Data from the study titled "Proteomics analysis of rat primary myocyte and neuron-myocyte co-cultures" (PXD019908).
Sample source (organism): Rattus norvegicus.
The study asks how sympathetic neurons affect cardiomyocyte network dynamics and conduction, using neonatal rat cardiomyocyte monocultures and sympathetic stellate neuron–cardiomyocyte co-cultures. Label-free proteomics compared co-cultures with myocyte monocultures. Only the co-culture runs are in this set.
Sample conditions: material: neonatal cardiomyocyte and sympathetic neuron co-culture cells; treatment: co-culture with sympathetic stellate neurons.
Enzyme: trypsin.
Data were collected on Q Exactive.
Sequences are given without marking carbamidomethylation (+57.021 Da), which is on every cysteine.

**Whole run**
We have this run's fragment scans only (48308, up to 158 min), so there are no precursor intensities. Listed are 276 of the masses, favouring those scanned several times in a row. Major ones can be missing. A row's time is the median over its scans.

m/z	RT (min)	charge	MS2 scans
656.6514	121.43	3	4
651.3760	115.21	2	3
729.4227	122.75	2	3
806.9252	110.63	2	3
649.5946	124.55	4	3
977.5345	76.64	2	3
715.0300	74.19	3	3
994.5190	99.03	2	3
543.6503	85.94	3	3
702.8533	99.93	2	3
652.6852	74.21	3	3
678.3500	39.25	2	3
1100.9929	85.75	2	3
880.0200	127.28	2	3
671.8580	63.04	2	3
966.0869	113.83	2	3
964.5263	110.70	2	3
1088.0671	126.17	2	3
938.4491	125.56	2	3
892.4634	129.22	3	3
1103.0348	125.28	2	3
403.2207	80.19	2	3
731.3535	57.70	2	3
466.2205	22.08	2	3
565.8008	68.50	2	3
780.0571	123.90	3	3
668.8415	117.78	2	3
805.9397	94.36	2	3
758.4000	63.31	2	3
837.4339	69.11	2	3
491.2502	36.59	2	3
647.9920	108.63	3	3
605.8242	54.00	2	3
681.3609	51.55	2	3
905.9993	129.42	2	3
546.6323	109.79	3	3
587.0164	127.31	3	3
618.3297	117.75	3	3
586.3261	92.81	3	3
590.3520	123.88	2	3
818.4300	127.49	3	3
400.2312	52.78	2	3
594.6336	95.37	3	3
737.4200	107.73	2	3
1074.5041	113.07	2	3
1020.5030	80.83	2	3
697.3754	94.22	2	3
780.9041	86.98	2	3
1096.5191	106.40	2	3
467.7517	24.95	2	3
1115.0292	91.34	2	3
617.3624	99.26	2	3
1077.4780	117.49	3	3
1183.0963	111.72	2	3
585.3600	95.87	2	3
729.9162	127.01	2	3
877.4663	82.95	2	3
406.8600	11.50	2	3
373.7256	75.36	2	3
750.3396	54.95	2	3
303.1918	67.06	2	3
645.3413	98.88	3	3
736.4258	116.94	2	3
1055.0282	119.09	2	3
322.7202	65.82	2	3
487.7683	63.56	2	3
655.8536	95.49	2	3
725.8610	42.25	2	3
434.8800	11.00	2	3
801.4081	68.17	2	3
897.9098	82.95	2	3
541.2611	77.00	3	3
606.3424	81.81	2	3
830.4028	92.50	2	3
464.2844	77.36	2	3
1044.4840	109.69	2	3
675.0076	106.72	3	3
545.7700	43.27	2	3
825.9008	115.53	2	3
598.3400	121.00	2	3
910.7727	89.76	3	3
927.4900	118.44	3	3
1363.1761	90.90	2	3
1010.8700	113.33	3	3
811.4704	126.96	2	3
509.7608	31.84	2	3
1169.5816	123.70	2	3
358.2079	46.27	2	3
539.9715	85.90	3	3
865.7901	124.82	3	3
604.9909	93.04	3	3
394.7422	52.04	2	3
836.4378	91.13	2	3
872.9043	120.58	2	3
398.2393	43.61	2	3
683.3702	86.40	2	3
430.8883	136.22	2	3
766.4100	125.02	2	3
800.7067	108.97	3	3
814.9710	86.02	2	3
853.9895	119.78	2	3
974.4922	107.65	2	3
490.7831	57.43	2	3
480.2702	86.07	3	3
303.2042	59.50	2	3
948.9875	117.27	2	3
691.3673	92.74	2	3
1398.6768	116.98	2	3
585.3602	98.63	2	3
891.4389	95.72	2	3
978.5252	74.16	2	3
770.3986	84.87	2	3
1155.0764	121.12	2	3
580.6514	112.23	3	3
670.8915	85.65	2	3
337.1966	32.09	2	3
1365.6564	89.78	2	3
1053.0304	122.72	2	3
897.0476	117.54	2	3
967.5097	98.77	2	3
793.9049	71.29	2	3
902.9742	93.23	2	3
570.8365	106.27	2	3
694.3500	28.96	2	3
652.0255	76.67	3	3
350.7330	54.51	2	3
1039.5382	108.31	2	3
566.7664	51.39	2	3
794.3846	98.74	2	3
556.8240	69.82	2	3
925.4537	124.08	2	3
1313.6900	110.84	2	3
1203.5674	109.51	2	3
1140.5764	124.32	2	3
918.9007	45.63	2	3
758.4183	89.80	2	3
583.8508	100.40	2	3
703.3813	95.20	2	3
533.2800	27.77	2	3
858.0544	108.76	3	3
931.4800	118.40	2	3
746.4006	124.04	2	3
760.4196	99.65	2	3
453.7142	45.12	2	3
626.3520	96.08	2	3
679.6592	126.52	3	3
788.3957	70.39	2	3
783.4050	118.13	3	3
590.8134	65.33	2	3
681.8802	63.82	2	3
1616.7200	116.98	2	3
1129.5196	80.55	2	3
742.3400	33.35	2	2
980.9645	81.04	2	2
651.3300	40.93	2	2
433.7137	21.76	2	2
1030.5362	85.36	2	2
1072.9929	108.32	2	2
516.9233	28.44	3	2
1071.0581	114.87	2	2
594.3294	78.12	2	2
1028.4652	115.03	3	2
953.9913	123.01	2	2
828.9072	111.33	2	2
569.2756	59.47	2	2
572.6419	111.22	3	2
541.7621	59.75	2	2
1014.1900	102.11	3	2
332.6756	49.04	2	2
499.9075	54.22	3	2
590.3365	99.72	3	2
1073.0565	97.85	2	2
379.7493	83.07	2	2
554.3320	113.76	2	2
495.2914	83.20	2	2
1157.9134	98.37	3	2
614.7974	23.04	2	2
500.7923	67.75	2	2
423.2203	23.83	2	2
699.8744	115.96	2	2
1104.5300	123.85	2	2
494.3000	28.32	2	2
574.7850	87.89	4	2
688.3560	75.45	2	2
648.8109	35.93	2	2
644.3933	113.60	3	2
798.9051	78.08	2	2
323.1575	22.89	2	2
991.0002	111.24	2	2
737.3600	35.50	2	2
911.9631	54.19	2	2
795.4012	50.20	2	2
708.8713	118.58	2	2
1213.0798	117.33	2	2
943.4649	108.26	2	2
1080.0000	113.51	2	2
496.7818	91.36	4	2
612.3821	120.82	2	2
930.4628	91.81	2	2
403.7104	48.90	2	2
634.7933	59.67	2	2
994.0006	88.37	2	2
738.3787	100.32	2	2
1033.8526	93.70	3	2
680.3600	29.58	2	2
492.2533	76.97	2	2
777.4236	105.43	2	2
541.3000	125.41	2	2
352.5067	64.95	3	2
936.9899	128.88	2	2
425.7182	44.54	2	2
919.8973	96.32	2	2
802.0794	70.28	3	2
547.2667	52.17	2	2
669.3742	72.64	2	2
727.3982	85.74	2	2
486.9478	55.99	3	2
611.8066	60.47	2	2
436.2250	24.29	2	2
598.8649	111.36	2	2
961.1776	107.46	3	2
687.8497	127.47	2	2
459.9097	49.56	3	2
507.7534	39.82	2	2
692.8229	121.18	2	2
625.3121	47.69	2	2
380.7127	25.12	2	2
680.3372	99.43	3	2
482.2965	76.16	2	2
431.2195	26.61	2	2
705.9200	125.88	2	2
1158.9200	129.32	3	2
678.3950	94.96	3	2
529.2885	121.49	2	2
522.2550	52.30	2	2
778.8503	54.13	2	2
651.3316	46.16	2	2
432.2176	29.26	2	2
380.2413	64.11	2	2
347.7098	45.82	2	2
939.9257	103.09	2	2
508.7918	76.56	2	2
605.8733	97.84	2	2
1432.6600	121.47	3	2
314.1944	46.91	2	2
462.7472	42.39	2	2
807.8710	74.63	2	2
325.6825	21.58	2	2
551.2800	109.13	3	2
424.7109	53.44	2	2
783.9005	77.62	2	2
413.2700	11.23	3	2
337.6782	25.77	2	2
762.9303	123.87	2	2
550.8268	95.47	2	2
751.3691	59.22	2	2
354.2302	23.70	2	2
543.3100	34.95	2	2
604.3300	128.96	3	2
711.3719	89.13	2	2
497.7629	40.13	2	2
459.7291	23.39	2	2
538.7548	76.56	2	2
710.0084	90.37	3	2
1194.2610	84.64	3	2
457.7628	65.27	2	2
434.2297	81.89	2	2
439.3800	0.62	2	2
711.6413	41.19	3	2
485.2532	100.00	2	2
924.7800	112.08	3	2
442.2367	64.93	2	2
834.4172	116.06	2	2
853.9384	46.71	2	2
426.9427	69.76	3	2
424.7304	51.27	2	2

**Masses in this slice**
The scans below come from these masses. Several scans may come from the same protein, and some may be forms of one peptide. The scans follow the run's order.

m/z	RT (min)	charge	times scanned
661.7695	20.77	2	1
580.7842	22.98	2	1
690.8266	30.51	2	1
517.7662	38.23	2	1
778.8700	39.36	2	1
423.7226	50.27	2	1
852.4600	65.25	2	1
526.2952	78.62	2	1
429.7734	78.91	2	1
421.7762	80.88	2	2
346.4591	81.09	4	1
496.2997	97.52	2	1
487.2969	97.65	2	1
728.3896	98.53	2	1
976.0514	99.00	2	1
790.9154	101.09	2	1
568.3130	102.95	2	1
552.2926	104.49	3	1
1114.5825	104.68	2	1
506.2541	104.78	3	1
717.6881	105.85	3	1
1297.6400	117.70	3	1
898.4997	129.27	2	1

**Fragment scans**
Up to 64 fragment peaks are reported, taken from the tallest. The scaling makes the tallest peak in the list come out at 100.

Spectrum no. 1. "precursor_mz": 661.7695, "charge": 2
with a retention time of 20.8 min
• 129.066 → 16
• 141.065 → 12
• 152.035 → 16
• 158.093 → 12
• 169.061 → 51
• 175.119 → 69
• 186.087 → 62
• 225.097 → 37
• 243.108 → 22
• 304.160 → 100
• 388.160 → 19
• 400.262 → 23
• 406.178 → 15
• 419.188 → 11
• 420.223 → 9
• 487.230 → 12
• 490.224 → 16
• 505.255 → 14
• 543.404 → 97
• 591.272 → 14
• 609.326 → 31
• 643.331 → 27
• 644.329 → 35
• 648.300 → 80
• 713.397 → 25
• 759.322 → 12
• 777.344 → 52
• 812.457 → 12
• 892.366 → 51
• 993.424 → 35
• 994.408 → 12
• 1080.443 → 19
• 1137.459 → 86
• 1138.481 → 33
Likeliest peptide: GQGSTDEGTADER (confidence 90%)
Protein: Lysosome membrane protein 2 (Scarb2, P27615)
Fragment annotation: y_1 at 175.119; y_2 at 304.160; y_3 at 419.188; y_4 at 490.224; y_5 at 591.272; y_6 at 648.300; y_7 at 777.344; y_8 at 892.366; y_10 at 1080.443; y_11 at 1137.459; b_2 at 186.087; b_3 at 243.108; y_7-H2O at 759.322; b_2-NH3 at 169.061; b_3-H2O at 225.097; a_2 at 158.093

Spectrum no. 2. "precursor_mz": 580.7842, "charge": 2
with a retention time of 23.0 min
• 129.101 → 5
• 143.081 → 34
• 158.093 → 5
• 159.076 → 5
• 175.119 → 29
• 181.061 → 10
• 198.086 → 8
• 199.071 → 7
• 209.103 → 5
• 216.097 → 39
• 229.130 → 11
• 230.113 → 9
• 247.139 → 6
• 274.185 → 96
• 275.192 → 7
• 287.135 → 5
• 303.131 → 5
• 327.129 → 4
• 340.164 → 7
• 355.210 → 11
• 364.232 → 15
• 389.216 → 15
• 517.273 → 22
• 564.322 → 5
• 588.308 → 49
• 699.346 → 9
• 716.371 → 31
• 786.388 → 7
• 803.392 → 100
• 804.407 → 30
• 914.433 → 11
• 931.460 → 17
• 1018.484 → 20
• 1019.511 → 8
Likeliest peptide: AASQSQAQDVR (confidence 99%)
Protein: Isocitrate dehydrogenase [NAD] subunit beta, mitochondrial (Idh3B, Q68FX0)
Fragment annotation: y_1 at 175.119; y_2 at 274.185; y_3 at 389.216; y_4 at 517.273; y_5 at 588.308; y_6 at 716.371; y_7 at 803.392; y_8 at 931.460; y_9 at 1018.484; b_2 at 143.081; b_3 at 230.113; y_1-NH3 at 158.093; y_6-NH3 at 699.346; y_8-NH3 at 914.433; b_4-H2O at 340.164; AS internal at 159.076; SQ-H2O internal at 198.086; SQ internal at 216.097; ASQ internal at 287.135; SQS internal at 303.131

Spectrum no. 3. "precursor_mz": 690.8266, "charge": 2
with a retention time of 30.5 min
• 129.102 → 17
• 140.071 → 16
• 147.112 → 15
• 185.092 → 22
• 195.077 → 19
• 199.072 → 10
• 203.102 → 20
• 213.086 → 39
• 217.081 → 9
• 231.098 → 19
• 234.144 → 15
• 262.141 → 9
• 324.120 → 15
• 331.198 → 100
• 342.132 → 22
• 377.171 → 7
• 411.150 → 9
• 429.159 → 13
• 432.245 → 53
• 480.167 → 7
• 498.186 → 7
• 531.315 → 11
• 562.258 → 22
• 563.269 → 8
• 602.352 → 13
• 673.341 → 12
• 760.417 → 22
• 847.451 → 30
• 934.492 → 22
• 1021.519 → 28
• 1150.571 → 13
Likeliest peptide: ETESSSASAVTPSK (confidence 99%)
Protein: Ubiquitin carboxyl-terminal hydrolase (Usp14, Q5U2N2)
Fragment annotation: y_1 at 147.112; y_2 at 234.144; y_3 at 331.198; y_4 at 432.245; y_5 at 531.315; y_6 at 602.352; y_8 at 760.417; y_9 at 847.451; y_10 at 934.492; y_11 at 1021.519; y_12 at 1150.571; b_2 at 231.098; y_1-H2O at 129.102; b_2-H2O at 213.086; b_3-H2O at 342.132; b_4-H2O at 429.159; a_2 at 203.102; PS internal at 185.092; ES-H2O internal at 199.072; ES internal at 217.081

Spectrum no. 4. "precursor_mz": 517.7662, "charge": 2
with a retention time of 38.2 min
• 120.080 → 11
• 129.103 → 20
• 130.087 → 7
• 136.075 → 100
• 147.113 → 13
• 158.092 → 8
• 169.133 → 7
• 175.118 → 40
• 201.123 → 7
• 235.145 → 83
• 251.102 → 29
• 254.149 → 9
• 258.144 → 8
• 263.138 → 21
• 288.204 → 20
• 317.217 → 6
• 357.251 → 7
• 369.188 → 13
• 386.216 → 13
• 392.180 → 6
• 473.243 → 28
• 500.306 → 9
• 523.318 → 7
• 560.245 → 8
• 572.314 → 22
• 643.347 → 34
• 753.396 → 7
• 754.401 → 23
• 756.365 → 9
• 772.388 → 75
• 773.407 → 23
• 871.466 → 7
Likeliest peptide: YVEAVSPNR (confidence 99%)
Protein: Aminopeptidase N (Anpep, P15684)
Fragment annotation: y_1 at 175.118; y_3 at 386.216; y_4 at 473.243; y_5 at 572.314; y_6 at 643.347; y_7 at 772.388; y_8 at 871.466; b_2 at 263.138; b_3 at 392.180; y_1-NH3 at 158.092; y_3-NH3 at 369.188; a_2 at 235.145; AVS internal at 258.144; immonium Y at 136.075

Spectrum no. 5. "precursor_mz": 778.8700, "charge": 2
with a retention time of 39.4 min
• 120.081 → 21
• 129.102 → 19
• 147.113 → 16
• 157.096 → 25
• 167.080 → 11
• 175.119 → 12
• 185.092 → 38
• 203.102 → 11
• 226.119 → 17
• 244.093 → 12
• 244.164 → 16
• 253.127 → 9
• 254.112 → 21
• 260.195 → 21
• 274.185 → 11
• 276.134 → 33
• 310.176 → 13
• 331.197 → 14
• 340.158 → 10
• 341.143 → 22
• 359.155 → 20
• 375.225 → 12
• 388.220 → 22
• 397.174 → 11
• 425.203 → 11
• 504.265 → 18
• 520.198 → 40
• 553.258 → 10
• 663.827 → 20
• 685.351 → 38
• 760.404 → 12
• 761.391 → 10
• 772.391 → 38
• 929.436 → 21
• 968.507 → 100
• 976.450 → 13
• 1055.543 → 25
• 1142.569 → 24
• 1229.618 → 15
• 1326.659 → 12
Likeliest peptide: ETPSSSPVSPQESPK (confidence 90%)
Protein: Sorbin and SH3 domain containing 1 (Sorbs1, A0A8I6AFH7)
Fragment annotation: y_1 at 147.113; y_2 at 244.164; y_3 at 331.197; y_6 at 685.351; y_7 at 772.391; y_9 at 968.507; y_10 at 1055.543; y_11 at 1142.569; y_12 at 1229.618; y_13 at 1326.659; y_13^2 at 663.827; y_1-H2O at 129.102; b_4-H2O at 397.174; a_2 at 203.102; PS-CO internal at 157.096; PS-H2O internal at 167.080; PS internal at 185.092; PQ internal at 226.119; PSSS internal at 359.155

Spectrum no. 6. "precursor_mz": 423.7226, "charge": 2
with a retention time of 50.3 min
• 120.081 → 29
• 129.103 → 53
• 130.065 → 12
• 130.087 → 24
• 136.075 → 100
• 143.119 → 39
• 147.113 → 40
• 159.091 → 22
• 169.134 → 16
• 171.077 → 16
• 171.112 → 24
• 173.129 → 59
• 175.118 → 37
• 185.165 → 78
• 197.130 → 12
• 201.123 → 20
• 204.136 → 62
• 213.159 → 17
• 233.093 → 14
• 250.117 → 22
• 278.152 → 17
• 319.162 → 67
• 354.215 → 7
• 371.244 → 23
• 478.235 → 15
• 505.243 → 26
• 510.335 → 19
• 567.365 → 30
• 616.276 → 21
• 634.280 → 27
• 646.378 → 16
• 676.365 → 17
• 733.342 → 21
Likeliest peptide: IVEWN(+0.98)GK (confidence 99%)
Protein: Lysosome membrane protein 2 (Scarb2, P27615)
Fragment annotation: y_1 at 147.113; y_2 at 204.136; y_3 at 319.162; y_4 at 505.243; y_5 at 634.280; y_6 at 733.342; b_2 at 213.159; y_1-H2O at 129.103; y_1-NH3 at 130.087; y_5-H2O at 616.276; a_2 at 185.165; immonium W at 159.091

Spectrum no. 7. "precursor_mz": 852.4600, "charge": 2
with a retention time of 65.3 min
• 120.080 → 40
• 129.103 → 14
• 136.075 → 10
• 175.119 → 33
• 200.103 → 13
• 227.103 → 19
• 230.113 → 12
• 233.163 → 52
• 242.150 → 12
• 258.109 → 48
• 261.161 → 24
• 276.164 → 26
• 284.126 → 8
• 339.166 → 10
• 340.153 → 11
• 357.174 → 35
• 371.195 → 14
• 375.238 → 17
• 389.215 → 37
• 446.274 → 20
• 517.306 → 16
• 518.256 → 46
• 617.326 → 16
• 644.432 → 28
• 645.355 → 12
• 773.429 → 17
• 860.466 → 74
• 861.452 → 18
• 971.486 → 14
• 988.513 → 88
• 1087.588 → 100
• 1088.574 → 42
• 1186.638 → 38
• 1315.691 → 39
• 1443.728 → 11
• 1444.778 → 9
Likeliest peptide: FIQEVVQSQQAAVTR (confidence 99%)
Protein: Rho guanine nucleotide exchange factor 1 (Arhgef1, Q9Z1I6)
Fragment annotation: y_1 at 175.119; y_2 at 276.164; y_3 at 375.238; y_4 at 446.274; y_5 at 517.306; y_7 at 773.429; y_8 at 860.466; y_9 at 988.513; y_10 at 1087.588; y_11 at 1186.638; y_12 at 1315.691; y_13 at 1443.728; b_2 at 261.161; b_3 at 389.215; b_4 at 518.256; b_5 at 617.326; y_9-NH3 at 971.486; a_2 at 233.163; QA internal at 200.103; QE-CO internal at 230.113; IQ internal at 242.150; QE internal at 258.109; QEV-H2O internal at 339.166; QEV internal at 357.174; immonium F at 120.080

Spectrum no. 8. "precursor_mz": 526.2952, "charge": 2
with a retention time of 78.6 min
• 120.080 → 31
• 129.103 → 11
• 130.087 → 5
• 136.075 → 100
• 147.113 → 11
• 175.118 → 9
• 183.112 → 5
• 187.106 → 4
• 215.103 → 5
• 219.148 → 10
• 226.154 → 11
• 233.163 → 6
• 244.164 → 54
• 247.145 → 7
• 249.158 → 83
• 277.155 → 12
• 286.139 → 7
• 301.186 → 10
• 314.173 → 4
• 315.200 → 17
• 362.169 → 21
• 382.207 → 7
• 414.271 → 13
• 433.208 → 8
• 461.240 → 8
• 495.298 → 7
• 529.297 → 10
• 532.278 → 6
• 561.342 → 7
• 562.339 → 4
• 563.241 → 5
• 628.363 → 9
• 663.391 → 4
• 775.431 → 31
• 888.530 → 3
Likeliest peptide: YIFVDVAPK (confidence 99%)
Protein: Mitochondrial import inner membrane translocase subunit Tim21 (Timm21, Q5U2X7)
Fragment annotation: y_1 at 147.113; y_2 at 244.164; y_3 at 315.200; y_4 at 414.271; y_5 at 529.297; y_6 at 628.363; y_7 at 775.431; y_8 at 888.530; b_2 at 277.155; y_1-H2O at 129.103; y_1-NH3 at 130.087; y_2-H2O at 226.154; a_2 at 249.158; VD-CO internal at 187.106; VD internal at 215.103; FV-CO internal at 219.148; FV internal at 247.145; DVA internal at 286.139; VDV internal at 314.173; FVD internal at 362.169; FVDV internal at 461.240; immonium F at 120.080; immonium Y at 136.075

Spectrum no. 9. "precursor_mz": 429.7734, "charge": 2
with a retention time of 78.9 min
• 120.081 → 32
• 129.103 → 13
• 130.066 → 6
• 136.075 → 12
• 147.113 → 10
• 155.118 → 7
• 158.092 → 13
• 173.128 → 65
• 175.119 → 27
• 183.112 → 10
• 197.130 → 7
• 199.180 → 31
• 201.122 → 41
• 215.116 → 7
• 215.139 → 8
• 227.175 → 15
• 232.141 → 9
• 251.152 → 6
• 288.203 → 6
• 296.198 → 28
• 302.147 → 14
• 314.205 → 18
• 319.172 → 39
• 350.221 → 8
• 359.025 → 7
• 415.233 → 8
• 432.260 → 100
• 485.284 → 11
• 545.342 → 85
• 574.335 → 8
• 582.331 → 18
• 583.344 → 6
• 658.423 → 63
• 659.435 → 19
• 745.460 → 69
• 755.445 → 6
Likeliest peptide: LSLLLSGR (confidence 99%)
Protein: Popeye domain containing 2 (Popdc2, A0A8I6GG90)
Fragment annotation: y_1 at 175.119; y_2 at 232.141; y_3 at 319.172; y_4 at 432.260; y_5 at 545.342; y_6 at 658.423; y_7 at 745.460; b_2 at 201.122; b_3 at 314.205; y_1-NH3 at 158.092; y_2-NH3 at 215.116; y_3-NH3 at 302.147; y_4-NH3 at 415.233; b_2-H2O at 183.112; b_3-H2O at 296.198; a_2 at 173.128; LL-CO internal at 199.180; LL internal at 227.175

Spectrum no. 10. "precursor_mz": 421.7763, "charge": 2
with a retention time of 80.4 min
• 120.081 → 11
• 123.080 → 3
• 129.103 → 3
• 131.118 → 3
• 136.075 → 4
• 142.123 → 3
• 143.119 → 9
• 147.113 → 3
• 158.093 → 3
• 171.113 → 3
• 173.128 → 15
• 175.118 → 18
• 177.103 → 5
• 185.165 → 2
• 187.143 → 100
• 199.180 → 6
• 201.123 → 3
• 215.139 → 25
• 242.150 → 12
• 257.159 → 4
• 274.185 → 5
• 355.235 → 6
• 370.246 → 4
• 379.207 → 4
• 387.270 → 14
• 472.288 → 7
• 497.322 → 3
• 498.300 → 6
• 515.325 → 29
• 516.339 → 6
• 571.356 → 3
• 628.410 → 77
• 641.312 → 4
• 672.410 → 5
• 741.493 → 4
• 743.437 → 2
Likeliest peptide: TLLQLVR (confidence 99%)
Protein: NADH dehydrogenase [ubiquinone] 1 beta subcomplex subunit 1 (Ndufb1, P0DN35)
Fragment annotation: y_1 at 175.118; y_2 at 274.185; y_3 at 387.270; y_4 at 515.325; y_5 at 628.410; y_6 at 741.493; b_2 at 215.139; y_1-NH3 at 158.093; y_2-NH3 at 257.159; y_3-NH3 at 370.246; y_4-NH3 at 498.300; a_2 at 187.143; LQ internal at 242.150

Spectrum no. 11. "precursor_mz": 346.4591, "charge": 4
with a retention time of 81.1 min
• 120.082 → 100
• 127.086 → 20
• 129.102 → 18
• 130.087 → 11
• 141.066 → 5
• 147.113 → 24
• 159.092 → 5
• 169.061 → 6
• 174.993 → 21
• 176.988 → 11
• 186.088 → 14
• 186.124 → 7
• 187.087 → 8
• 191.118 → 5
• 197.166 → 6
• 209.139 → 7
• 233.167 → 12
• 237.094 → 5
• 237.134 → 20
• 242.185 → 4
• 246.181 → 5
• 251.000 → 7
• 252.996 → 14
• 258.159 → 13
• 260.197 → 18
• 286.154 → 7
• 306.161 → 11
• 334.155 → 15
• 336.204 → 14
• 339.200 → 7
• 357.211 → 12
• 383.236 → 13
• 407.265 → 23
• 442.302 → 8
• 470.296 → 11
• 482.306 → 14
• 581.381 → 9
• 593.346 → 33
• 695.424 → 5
Likeliest peptide: KLDLFANVVHVK (confidence 99%)
Protein: Isocitrate dehydrogenase [NAD] subunit beta, mitochondrial (Idh3B, Q68FX0)
Fragment annotation: y_1 at 147.113; y_2 at 246.181; y_3 at 383.236; y_4 at 482.306; y_5 at 581.381; y_6 at 695.424; b_2 at 242.185; b_3 at 357.211; b_4 at 470.296; y_1-H2O at 129.102; y_1-NH3 at 130.087; b_3-H2O at 339.200; a_4 at 442.302; VVH internal at 336.204; immonium F at 120.082

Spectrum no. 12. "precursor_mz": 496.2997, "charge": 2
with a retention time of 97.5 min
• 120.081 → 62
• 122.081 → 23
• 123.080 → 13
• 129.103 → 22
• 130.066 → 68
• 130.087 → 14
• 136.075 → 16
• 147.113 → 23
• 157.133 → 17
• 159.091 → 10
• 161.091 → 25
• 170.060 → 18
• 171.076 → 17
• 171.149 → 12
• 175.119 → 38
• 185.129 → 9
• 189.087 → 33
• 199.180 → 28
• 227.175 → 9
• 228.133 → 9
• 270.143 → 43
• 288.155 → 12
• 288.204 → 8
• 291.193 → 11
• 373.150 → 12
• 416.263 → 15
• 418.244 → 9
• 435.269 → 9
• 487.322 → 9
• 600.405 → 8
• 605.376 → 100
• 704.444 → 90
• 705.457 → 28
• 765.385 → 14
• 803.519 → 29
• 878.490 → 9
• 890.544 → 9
Likeliest peptide: TSVVGLFLR (confidence 99%)
Protein: Anaphase-promoting complex subunit 5 (Anapc5, A1L1K3)
Fragment annotation: y_1 at 175.119; y_2 at 288.204; y_3 at 435.269; y_5 at 605.376; y_6 at 704.444; y_7 at 803.519; y_8 at 890.544; b_2 at 189.087; b_3 at 288.155; y_3-NH3 at 418.244; b_2-H2O at 171.076; b_3-H2O at 270.143; a_2 at 161.091; immonium F at 120.081

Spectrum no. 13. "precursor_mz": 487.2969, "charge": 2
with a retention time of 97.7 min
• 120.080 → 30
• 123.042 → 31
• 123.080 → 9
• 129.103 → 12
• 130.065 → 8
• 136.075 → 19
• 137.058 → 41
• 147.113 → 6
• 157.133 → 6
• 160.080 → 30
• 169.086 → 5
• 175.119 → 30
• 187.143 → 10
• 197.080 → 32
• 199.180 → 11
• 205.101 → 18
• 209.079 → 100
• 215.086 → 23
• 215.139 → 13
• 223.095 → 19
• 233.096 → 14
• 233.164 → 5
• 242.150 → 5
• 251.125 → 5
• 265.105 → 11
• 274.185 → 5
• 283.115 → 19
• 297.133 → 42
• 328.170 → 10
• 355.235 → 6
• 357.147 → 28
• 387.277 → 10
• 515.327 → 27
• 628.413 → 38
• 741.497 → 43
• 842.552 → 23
Compared with scan 10, the neutral mass is about 131.04 Da heavier. The peaks in common include scan 10's y_1, y_2, y_3, y_4, y_5 and y_6.
Likeliest peptide: MTLLQLVR (confidence 99%)
Protein: NADH dehydrogenase [ubiquinone] 1 beta subcomplex subunit 1 (Ndufb1, P0DN35)
Fragment annotation: y_1 at 175.119; y_2 at 274.185; y_3 at 387.277; y_4 at 515.327; y_5 at 628.413; y_6 at 741.497; y_7 at 842.552; b_2 at 233.096; b_2-H2O at 215.086; b_3-H2O at 328.170; a_2 at 205.101; LLQ internal at 355.235

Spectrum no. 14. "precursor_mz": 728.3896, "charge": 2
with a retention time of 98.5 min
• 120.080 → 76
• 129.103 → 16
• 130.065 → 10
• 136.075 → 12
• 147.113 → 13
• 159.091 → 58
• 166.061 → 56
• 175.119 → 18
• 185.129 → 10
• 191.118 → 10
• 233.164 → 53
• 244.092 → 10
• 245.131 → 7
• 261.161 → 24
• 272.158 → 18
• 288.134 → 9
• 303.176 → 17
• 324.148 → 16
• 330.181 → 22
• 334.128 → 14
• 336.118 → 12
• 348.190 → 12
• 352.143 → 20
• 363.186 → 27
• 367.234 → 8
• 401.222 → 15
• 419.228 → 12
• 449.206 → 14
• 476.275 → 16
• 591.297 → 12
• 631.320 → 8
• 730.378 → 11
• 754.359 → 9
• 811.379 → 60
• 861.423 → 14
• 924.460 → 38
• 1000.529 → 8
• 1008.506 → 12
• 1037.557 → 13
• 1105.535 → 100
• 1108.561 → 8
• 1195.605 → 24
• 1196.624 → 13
Likeliest peptide: LFSALLGYDISEK (confidence 99%)
Protein: Popeye domain containing 2 (Popdc2, A0A8I6GG90)
Fragment annotation: y_1 at 147.113; y_3 at 363.186; y_4 at 476.275; y_5 at 591.297; y_6 at 754.359; y_7 at 811.379; y_8 at 924.460; y_9 at 1037.557; y_11 at 1195.605; b_2 at 261.161; b_3 at 348.190; b_4 at 419.228; y_1-H2O at 129.103; b_3-H2O at 330.181; b_4-H2O at 401.222; a_2 at 233.164; AL internal at 185.129; SAL internal at 272.158; GYD internal at 336.118; immonium F at 120.080; immonium Y at 136.075

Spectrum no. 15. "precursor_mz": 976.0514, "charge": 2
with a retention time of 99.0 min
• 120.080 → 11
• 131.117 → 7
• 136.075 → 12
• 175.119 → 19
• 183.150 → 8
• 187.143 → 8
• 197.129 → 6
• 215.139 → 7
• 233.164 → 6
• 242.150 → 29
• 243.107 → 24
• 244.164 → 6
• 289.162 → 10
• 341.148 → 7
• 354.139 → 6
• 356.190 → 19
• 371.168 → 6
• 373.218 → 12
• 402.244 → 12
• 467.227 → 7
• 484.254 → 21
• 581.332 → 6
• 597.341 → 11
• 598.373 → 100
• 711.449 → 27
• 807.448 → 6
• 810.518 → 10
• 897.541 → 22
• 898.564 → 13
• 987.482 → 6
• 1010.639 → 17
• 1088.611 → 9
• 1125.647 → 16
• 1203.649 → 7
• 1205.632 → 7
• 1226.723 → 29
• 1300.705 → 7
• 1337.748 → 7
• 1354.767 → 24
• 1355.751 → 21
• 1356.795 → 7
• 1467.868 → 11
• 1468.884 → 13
Likeliest peptide: IQNQLQTDLSVIPVINR (confidence 99%)
Protein: Aminopeptidase N (Anpep, P15684)
Fragment annotation: y_1 at 175.119; y_2 at 289.162; y_3 at 402.244; y_5 at 598.373; y_6 at 711.449; y_7 at 810.518; y_8 at 897.541; y_9 at 1010.639; y_10 at 1125.647; y_11 at 1226.723; y_12 at 1354.767; y_13 at 1467.868; b_2 at 242.150; b_3 at 356.190; b_4 at 484.254; b_5 at 597.341; y_5-NH3 at 581.332; y_12-NH3 at 1337.748; b_4-NH3 at 467.227; PV internal at 197.129; QN internal at 243.107; QNQ internal at 371.168; y_13 iso1 at 1468.884

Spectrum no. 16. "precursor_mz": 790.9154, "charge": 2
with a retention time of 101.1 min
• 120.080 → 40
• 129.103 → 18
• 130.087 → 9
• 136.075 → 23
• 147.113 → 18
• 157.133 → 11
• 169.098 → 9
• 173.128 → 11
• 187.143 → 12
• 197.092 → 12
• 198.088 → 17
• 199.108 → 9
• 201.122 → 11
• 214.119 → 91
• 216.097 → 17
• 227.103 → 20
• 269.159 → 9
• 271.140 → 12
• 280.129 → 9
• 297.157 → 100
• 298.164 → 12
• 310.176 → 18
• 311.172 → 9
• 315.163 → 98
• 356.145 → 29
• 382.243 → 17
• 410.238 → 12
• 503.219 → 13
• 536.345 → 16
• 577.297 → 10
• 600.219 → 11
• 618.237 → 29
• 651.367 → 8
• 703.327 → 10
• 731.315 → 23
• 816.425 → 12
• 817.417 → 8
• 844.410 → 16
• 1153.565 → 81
Likeliest peptide: VNTLPEEFDLLYK (confidence 99%)
Protein: Popeye domain containing 2 (Popdc2, A0A8I6GG90)
Fragment annotation: y_1 at 147.113; y_2 at 310.176; y_4 at 536.345; y_5 at 651.367; y_9 at 1153.565; y_9^2 at 577.297; b_2 at 214.119; b_3 at 315.163; y_1-H2O at 129.103; y_1-NH3 at 130.087; b_2-NH3 at 197.092; b_3-H2O at 297.157; b_4-H2O at 410.238; NT-H2O internal at 198.088; PE-CO internal at 199.108; NT internal at 216.097; PE internal at 227.103; PEE internal at 356.145; PEEFD internal at 618.237; immonium F at 120.080; immonium Y at 136.075

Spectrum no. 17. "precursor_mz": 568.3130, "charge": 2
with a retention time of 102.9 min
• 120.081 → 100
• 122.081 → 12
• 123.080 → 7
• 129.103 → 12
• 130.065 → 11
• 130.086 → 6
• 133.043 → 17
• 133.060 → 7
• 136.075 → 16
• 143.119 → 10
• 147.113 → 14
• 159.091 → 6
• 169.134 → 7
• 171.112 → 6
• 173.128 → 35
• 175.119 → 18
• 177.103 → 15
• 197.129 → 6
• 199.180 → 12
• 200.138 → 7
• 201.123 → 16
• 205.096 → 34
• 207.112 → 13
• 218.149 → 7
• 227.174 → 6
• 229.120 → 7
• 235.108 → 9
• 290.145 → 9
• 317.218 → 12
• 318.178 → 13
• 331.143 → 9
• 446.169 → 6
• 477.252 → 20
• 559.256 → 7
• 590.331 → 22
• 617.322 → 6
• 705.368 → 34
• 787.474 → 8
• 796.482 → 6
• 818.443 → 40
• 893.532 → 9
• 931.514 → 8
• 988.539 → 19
Likeliest peptide: FGLLDICGLK (confidence 99%)
Protein: Prostaglandin reductase 1 (Ptgr1, P97584)
Fragment annotation: y_1 at 147.113; y_3 at 317.218; y_4 at 477.252; y_5 at 590.331; y_6 at 705.368; y_7 at 818.443; y_8 at 931.514; y_9 at 988.539; b_2 at 205.096; b_3 at 318.178; y_1-H2O at 129.103; y_1-NH3 at 130.086; a_2 at 177.103; GL-CO internal at 143.119; GL internal at 171.112; LL-CO internal at 199.180; LD-CO internal at 201.123; LL internal at 227.174; LD internal at 229.120; ICG internal at 331.143; DICG internal at 446.169; immonium F at 120.081; immonium C(cam) at 133.043

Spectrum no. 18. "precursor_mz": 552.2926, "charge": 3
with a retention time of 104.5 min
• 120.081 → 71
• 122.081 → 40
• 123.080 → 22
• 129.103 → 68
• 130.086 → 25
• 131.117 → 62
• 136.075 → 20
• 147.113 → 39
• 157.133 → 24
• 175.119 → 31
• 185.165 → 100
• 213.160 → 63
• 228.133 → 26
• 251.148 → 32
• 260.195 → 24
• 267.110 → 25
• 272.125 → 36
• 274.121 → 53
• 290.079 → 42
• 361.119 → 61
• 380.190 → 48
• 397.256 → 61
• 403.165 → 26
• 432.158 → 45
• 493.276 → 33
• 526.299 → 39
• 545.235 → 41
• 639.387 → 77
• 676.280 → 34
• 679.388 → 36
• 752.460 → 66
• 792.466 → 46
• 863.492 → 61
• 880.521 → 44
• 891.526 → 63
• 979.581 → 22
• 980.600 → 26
Likeliest peptide: LCEAAMVQILEHLK (confidence 99%)
Protein: VPS35 endosomal protein-sorting factor-like (Vps35l, Q5XI83)
Fragment annotation: y_1 at 147.113; y_2 at 260.195; y_3 at 397.256; y_4 at 526.299; y_5 at 639.387; y_6 at 752.460; y_7 at 880.521; y_8 at 979.581; b_2 at 274.121; b_3 at 403.165; b_5 at 545.235; b_6 at 676.280; y_1-H2O at 129.103; y_1-NH3 at 130.086; y_7-NH3 at 863.492; EAA internal at 272.125; CEA internal at 361.119; LEH internal at 380.190; ILEH internal at 493.276

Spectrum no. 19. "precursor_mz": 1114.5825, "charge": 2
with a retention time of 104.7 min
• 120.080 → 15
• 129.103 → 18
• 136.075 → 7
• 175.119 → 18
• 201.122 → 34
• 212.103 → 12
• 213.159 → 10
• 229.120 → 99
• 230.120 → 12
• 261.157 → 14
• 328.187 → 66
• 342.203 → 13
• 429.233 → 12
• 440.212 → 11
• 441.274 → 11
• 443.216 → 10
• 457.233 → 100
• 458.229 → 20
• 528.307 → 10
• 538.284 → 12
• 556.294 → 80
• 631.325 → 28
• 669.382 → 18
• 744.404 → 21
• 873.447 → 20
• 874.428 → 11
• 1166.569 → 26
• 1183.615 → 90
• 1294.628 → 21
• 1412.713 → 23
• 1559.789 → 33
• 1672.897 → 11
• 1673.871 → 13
Likeliest peptide: DIVEVLFTQPNVELNQQNK (confidence 99%)
Protein: Osteoclast-stimulating factor 1 (Ostf1, Q6P686)
Fragment annotation: y_2 at 261.157; y_5 at 631.325; y_6 at 744.404; y_7 at 873.447; y_10 at 1183.615; y_12 at 1412.713; y_13 at 1559.789; y_14 at 1672.897; b_2 at 229.120; b_3 at 328.187; b_4 at 457.233; b_5 at 556.294; b_6 at 669.382; y_1-H2O at 129.103; y_10-NH3 at 1166.569; y_11-NH3 at 1294.628; b_5-H2O at 538.284; a_2 at 201.122; a_5 at 528.307; PN internal at 212.103; IV internal at 213.159; IVE internal at 342.203; IVEV internal at 441.274; immonium F at 120.080

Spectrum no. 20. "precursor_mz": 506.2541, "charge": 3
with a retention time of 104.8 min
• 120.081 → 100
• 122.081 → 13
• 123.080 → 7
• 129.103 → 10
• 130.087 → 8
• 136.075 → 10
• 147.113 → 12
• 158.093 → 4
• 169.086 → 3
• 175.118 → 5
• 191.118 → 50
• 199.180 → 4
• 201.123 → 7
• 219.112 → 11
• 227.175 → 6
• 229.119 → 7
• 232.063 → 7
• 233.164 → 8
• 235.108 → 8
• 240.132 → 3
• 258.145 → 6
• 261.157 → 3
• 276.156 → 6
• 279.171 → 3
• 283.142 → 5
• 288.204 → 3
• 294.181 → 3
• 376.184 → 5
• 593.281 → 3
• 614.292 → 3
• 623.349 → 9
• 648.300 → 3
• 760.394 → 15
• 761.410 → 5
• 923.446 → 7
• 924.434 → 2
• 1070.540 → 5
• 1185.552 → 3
Likeliest peptide: AFLDFYHSFLEK (confidence 99%)
Protein: Rho guanine nucleotide exchange factor 1 (Arhgef1, Q9Z1I6)
Fragment annotation: y_1 at 147.113; y_2 at 276.156; y_5 at 623.349; y_6 at 760.394; y_7 at 923.446; y_8 at 1070.540; y_9 at 1185.552; y_9^2 at 593.281; b_2 at 219.112; y_1-H2O at 129.103; y_1-NH3 at 130.087; y_2-H2O at 258.145; a_2 at 191.118; LD-CO internal at 201.123; LD internal at 229.119; FL-CO internal at 233.164; SF internal at 235.108; FL internal at 261.157; FLD internal at 376.184; immonium F at 120.081; immonium Y at 136.075

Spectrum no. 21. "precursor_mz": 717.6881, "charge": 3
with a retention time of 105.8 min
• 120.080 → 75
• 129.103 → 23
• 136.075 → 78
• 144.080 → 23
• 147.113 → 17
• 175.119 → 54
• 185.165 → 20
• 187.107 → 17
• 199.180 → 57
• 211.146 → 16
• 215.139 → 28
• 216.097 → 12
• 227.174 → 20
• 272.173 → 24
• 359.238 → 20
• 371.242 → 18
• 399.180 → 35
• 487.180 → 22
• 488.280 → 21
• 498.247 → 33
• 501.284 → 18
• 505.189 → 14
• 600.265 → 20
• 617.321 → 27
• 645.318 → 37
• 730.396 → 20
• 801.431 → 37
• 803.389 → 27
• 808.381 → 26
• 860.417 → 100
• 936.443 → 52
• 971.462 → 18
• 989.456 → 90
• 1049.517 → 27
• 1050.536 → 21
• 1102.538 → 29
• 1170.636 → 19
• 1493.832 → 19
Likeliest peptide: NFHVFYQLLEGGEEEALR (confidence 99%)
Protein: Unconventional myosin-Ic (Myo1c, Q63355)
Fragment annotation: y_1 at 175.119; y_3 at 359.238; y_4 at 488.280; y_5 at 617.321; y_7 at 803.389; y_8 at 860.417; y_9 at 989.456; y_10 at 1102.538; b_3 at 399.180; b_4 at 498.247; b_5 at 645.318; b_6 at 808.381; b_7 at 936.443; b_8 at 1049.517; y_9-H2O at 971.462; LL-CO internal at 199.180; LL internal at 227.174; immonium F at 120.080; immonium Y at 136.075

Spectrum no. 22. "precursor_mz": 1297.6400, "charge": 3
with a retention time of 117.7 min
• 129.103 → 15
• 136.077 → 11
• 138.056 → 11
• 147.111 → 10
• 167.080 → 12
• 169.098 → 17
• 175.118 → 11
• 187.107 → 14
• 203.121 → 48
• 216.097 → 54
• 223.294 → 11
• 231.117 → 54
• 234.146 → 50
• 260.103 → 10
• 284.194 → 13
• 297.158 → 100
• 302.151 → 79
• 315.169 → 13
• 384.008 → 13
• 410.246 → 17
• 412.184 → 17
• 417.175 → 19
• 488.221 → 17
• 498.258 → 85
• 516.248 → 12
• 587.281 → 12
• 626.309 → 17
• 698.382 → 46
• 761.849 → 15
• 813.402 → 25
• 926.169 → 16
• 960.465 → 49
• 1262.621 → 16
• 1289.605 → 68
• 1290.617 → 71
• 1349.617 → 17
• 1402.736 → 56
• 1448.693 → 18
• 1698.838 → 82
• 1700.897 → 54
Likeliest peptide: VMAVDALASSHPLSSPANEVNTPAQISELFDSITYSK via the M+1 peak (confidence 55%); else VMAVDALASSHPLSSPAN(+0.98)EVNTPAQISELFDSITYSK (confidence 20%); else VMAVDALASSHPLSSPANEVN(+0.98)TPAQISELFDSITYSK (confidence 15%)
Protein: Aminopeptidase N (Anpep, P15684)
Fragment annotation under the best match: y_1 at 147.111; y_2 at 234.146; y_4 at 498.258; y_6 at 698.382; y_7 at 813.402; y_8 at 960.465; y_11 at 1289.605; y_12 at 1402.736; y_15 at 1698.838; b_2 at 231.117; b_3 at 302.151; b_5 at 516.248; b_6 at 587.281; y_1-H2O at 129.103; y_24-H2O^2 at 1290.617; b_15-H2O at 1448.693; a_2 at 203.121; PA internal at 169.098; NT internal at 216.097; PANE internal at 412.184; PAQISE internal at 626.309; immonium Y at 136.077

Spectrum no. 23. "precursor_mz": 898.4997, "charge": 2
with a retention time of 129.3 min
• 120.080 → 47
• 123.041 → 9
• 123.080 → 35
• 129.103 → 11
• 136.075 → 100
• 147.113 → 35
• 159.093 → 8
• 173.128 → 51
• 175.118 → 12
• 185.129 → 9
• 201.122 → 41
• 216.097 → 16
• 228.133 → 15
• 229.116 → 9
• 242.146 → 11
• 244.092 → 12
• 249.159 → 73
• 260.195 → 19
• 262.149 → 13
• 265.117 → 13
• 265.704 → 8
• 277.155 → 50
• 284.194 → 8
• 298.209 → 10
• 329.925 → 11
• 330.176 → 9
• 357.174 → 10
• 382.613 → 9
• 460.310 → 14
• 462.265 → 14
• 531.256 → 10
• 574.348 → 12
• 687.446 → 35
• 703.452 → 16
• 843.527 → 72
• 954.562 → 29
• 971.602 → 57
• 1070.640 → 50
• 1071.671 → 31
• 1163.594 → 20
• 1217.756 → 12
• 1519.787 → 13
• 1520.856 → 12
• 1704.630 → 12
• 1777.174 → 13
Likeliest peptide: no confident match

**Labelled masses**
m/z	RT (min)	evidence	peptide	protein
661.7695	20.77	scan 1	GQGSTDEGTADER	Scarb2
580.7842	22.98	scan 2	AASQSQAQDVR	Idh3B
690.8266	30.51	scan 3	ETESSSASAVTPSK	Usp14
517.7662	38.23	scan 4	YVEAVSPNR	Anpep
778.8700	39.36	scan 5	ETPSSSPVSPQESPK	Sorbs1
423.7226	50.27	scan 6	IVEWN(+0.98)GK	Scarb2
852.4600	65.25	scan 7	FIQEVVQSQQAAVTR	Arhgef1
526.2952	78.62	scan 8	YIFVDVAPK	Timm21
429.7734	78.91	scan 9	LSLLLSGR	Popdc2
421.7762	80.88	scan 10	TLLQLVR	Ndufb1
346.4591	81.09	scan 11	KLDLFANVVHVK	Idh3B
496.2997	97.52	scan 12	TSVVGLFLR	Anapc5
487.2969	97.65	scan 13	MTLLQLVR	Ndufb1
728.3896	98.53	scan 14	LFSALLGYDISEK	Popdc2
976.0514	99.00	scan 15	IQNQLQTDLSVIPVINR	Anpep
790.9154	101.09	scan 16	VNTLPEEFDLLYK	Popdc2
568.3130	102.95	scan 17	FGLLDICGLK	Ptgr1
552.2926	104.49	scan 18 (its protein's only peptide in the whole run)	LCEAAMVQILEHLK	Vps35l (rests on one peptide)
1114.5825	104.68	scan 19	DIVEVLFTQPNVELNQQNK	Ostf1
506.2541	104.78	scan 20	AFLDFYHSFLEK	Arhgef1
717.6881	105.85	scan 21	NFHVFYQLLEGGEEEALR	Myo1c
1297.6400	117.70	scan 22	VMAVDALASSHPLSSPANEVNTPAQISELFDSITYSK via the M+1 peak (uncertain)	Anpep
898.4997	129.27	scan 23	not assigned	-

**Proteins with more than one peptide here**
- Scans 1 and 6: 2 peptides of Lysosome membrane protein 2 (Scarb2, P27615). These scans cover residues 228-234 and 460-472 of its 478 residues.
- Scans 2 and 11: 2 peptides of Isocitrate dehydrogenase [NAD] subunit beta, mitochondrial (Idh3B, Q68FX0). These scans cover residues 34-44 and 135-146 of its 385 residues.
- Scans 4, 15 and 22: 3 peptides of Aminopeptidase N (Anpep, P15684). These scans cover residues 288-296, 442-478 and 641-657 of its 965 residues.
- Scans 7 and 20: 2 peptides of Rho guanine nucleotide exchange factor 1 (Arhgef1, Q9Z1I6). These scans cover residues 93-104 and 136-150 of its 919 residues.
- Scans 9, 14 and 16: 3 peptides of Popeye domain containing 2 (Popdc2, A0A8I6GG90). These scans cover residues 101-113, 157-164 and 289-301 of its 425 residues.
- Scans 10 and 13: 2 peptides of NADH dehydrogenase [ubiquinone] 1 beta subcomplex subunit 1 (Ndufb1, P0DN35). These scans cover residues 1-8 of its 57 residues.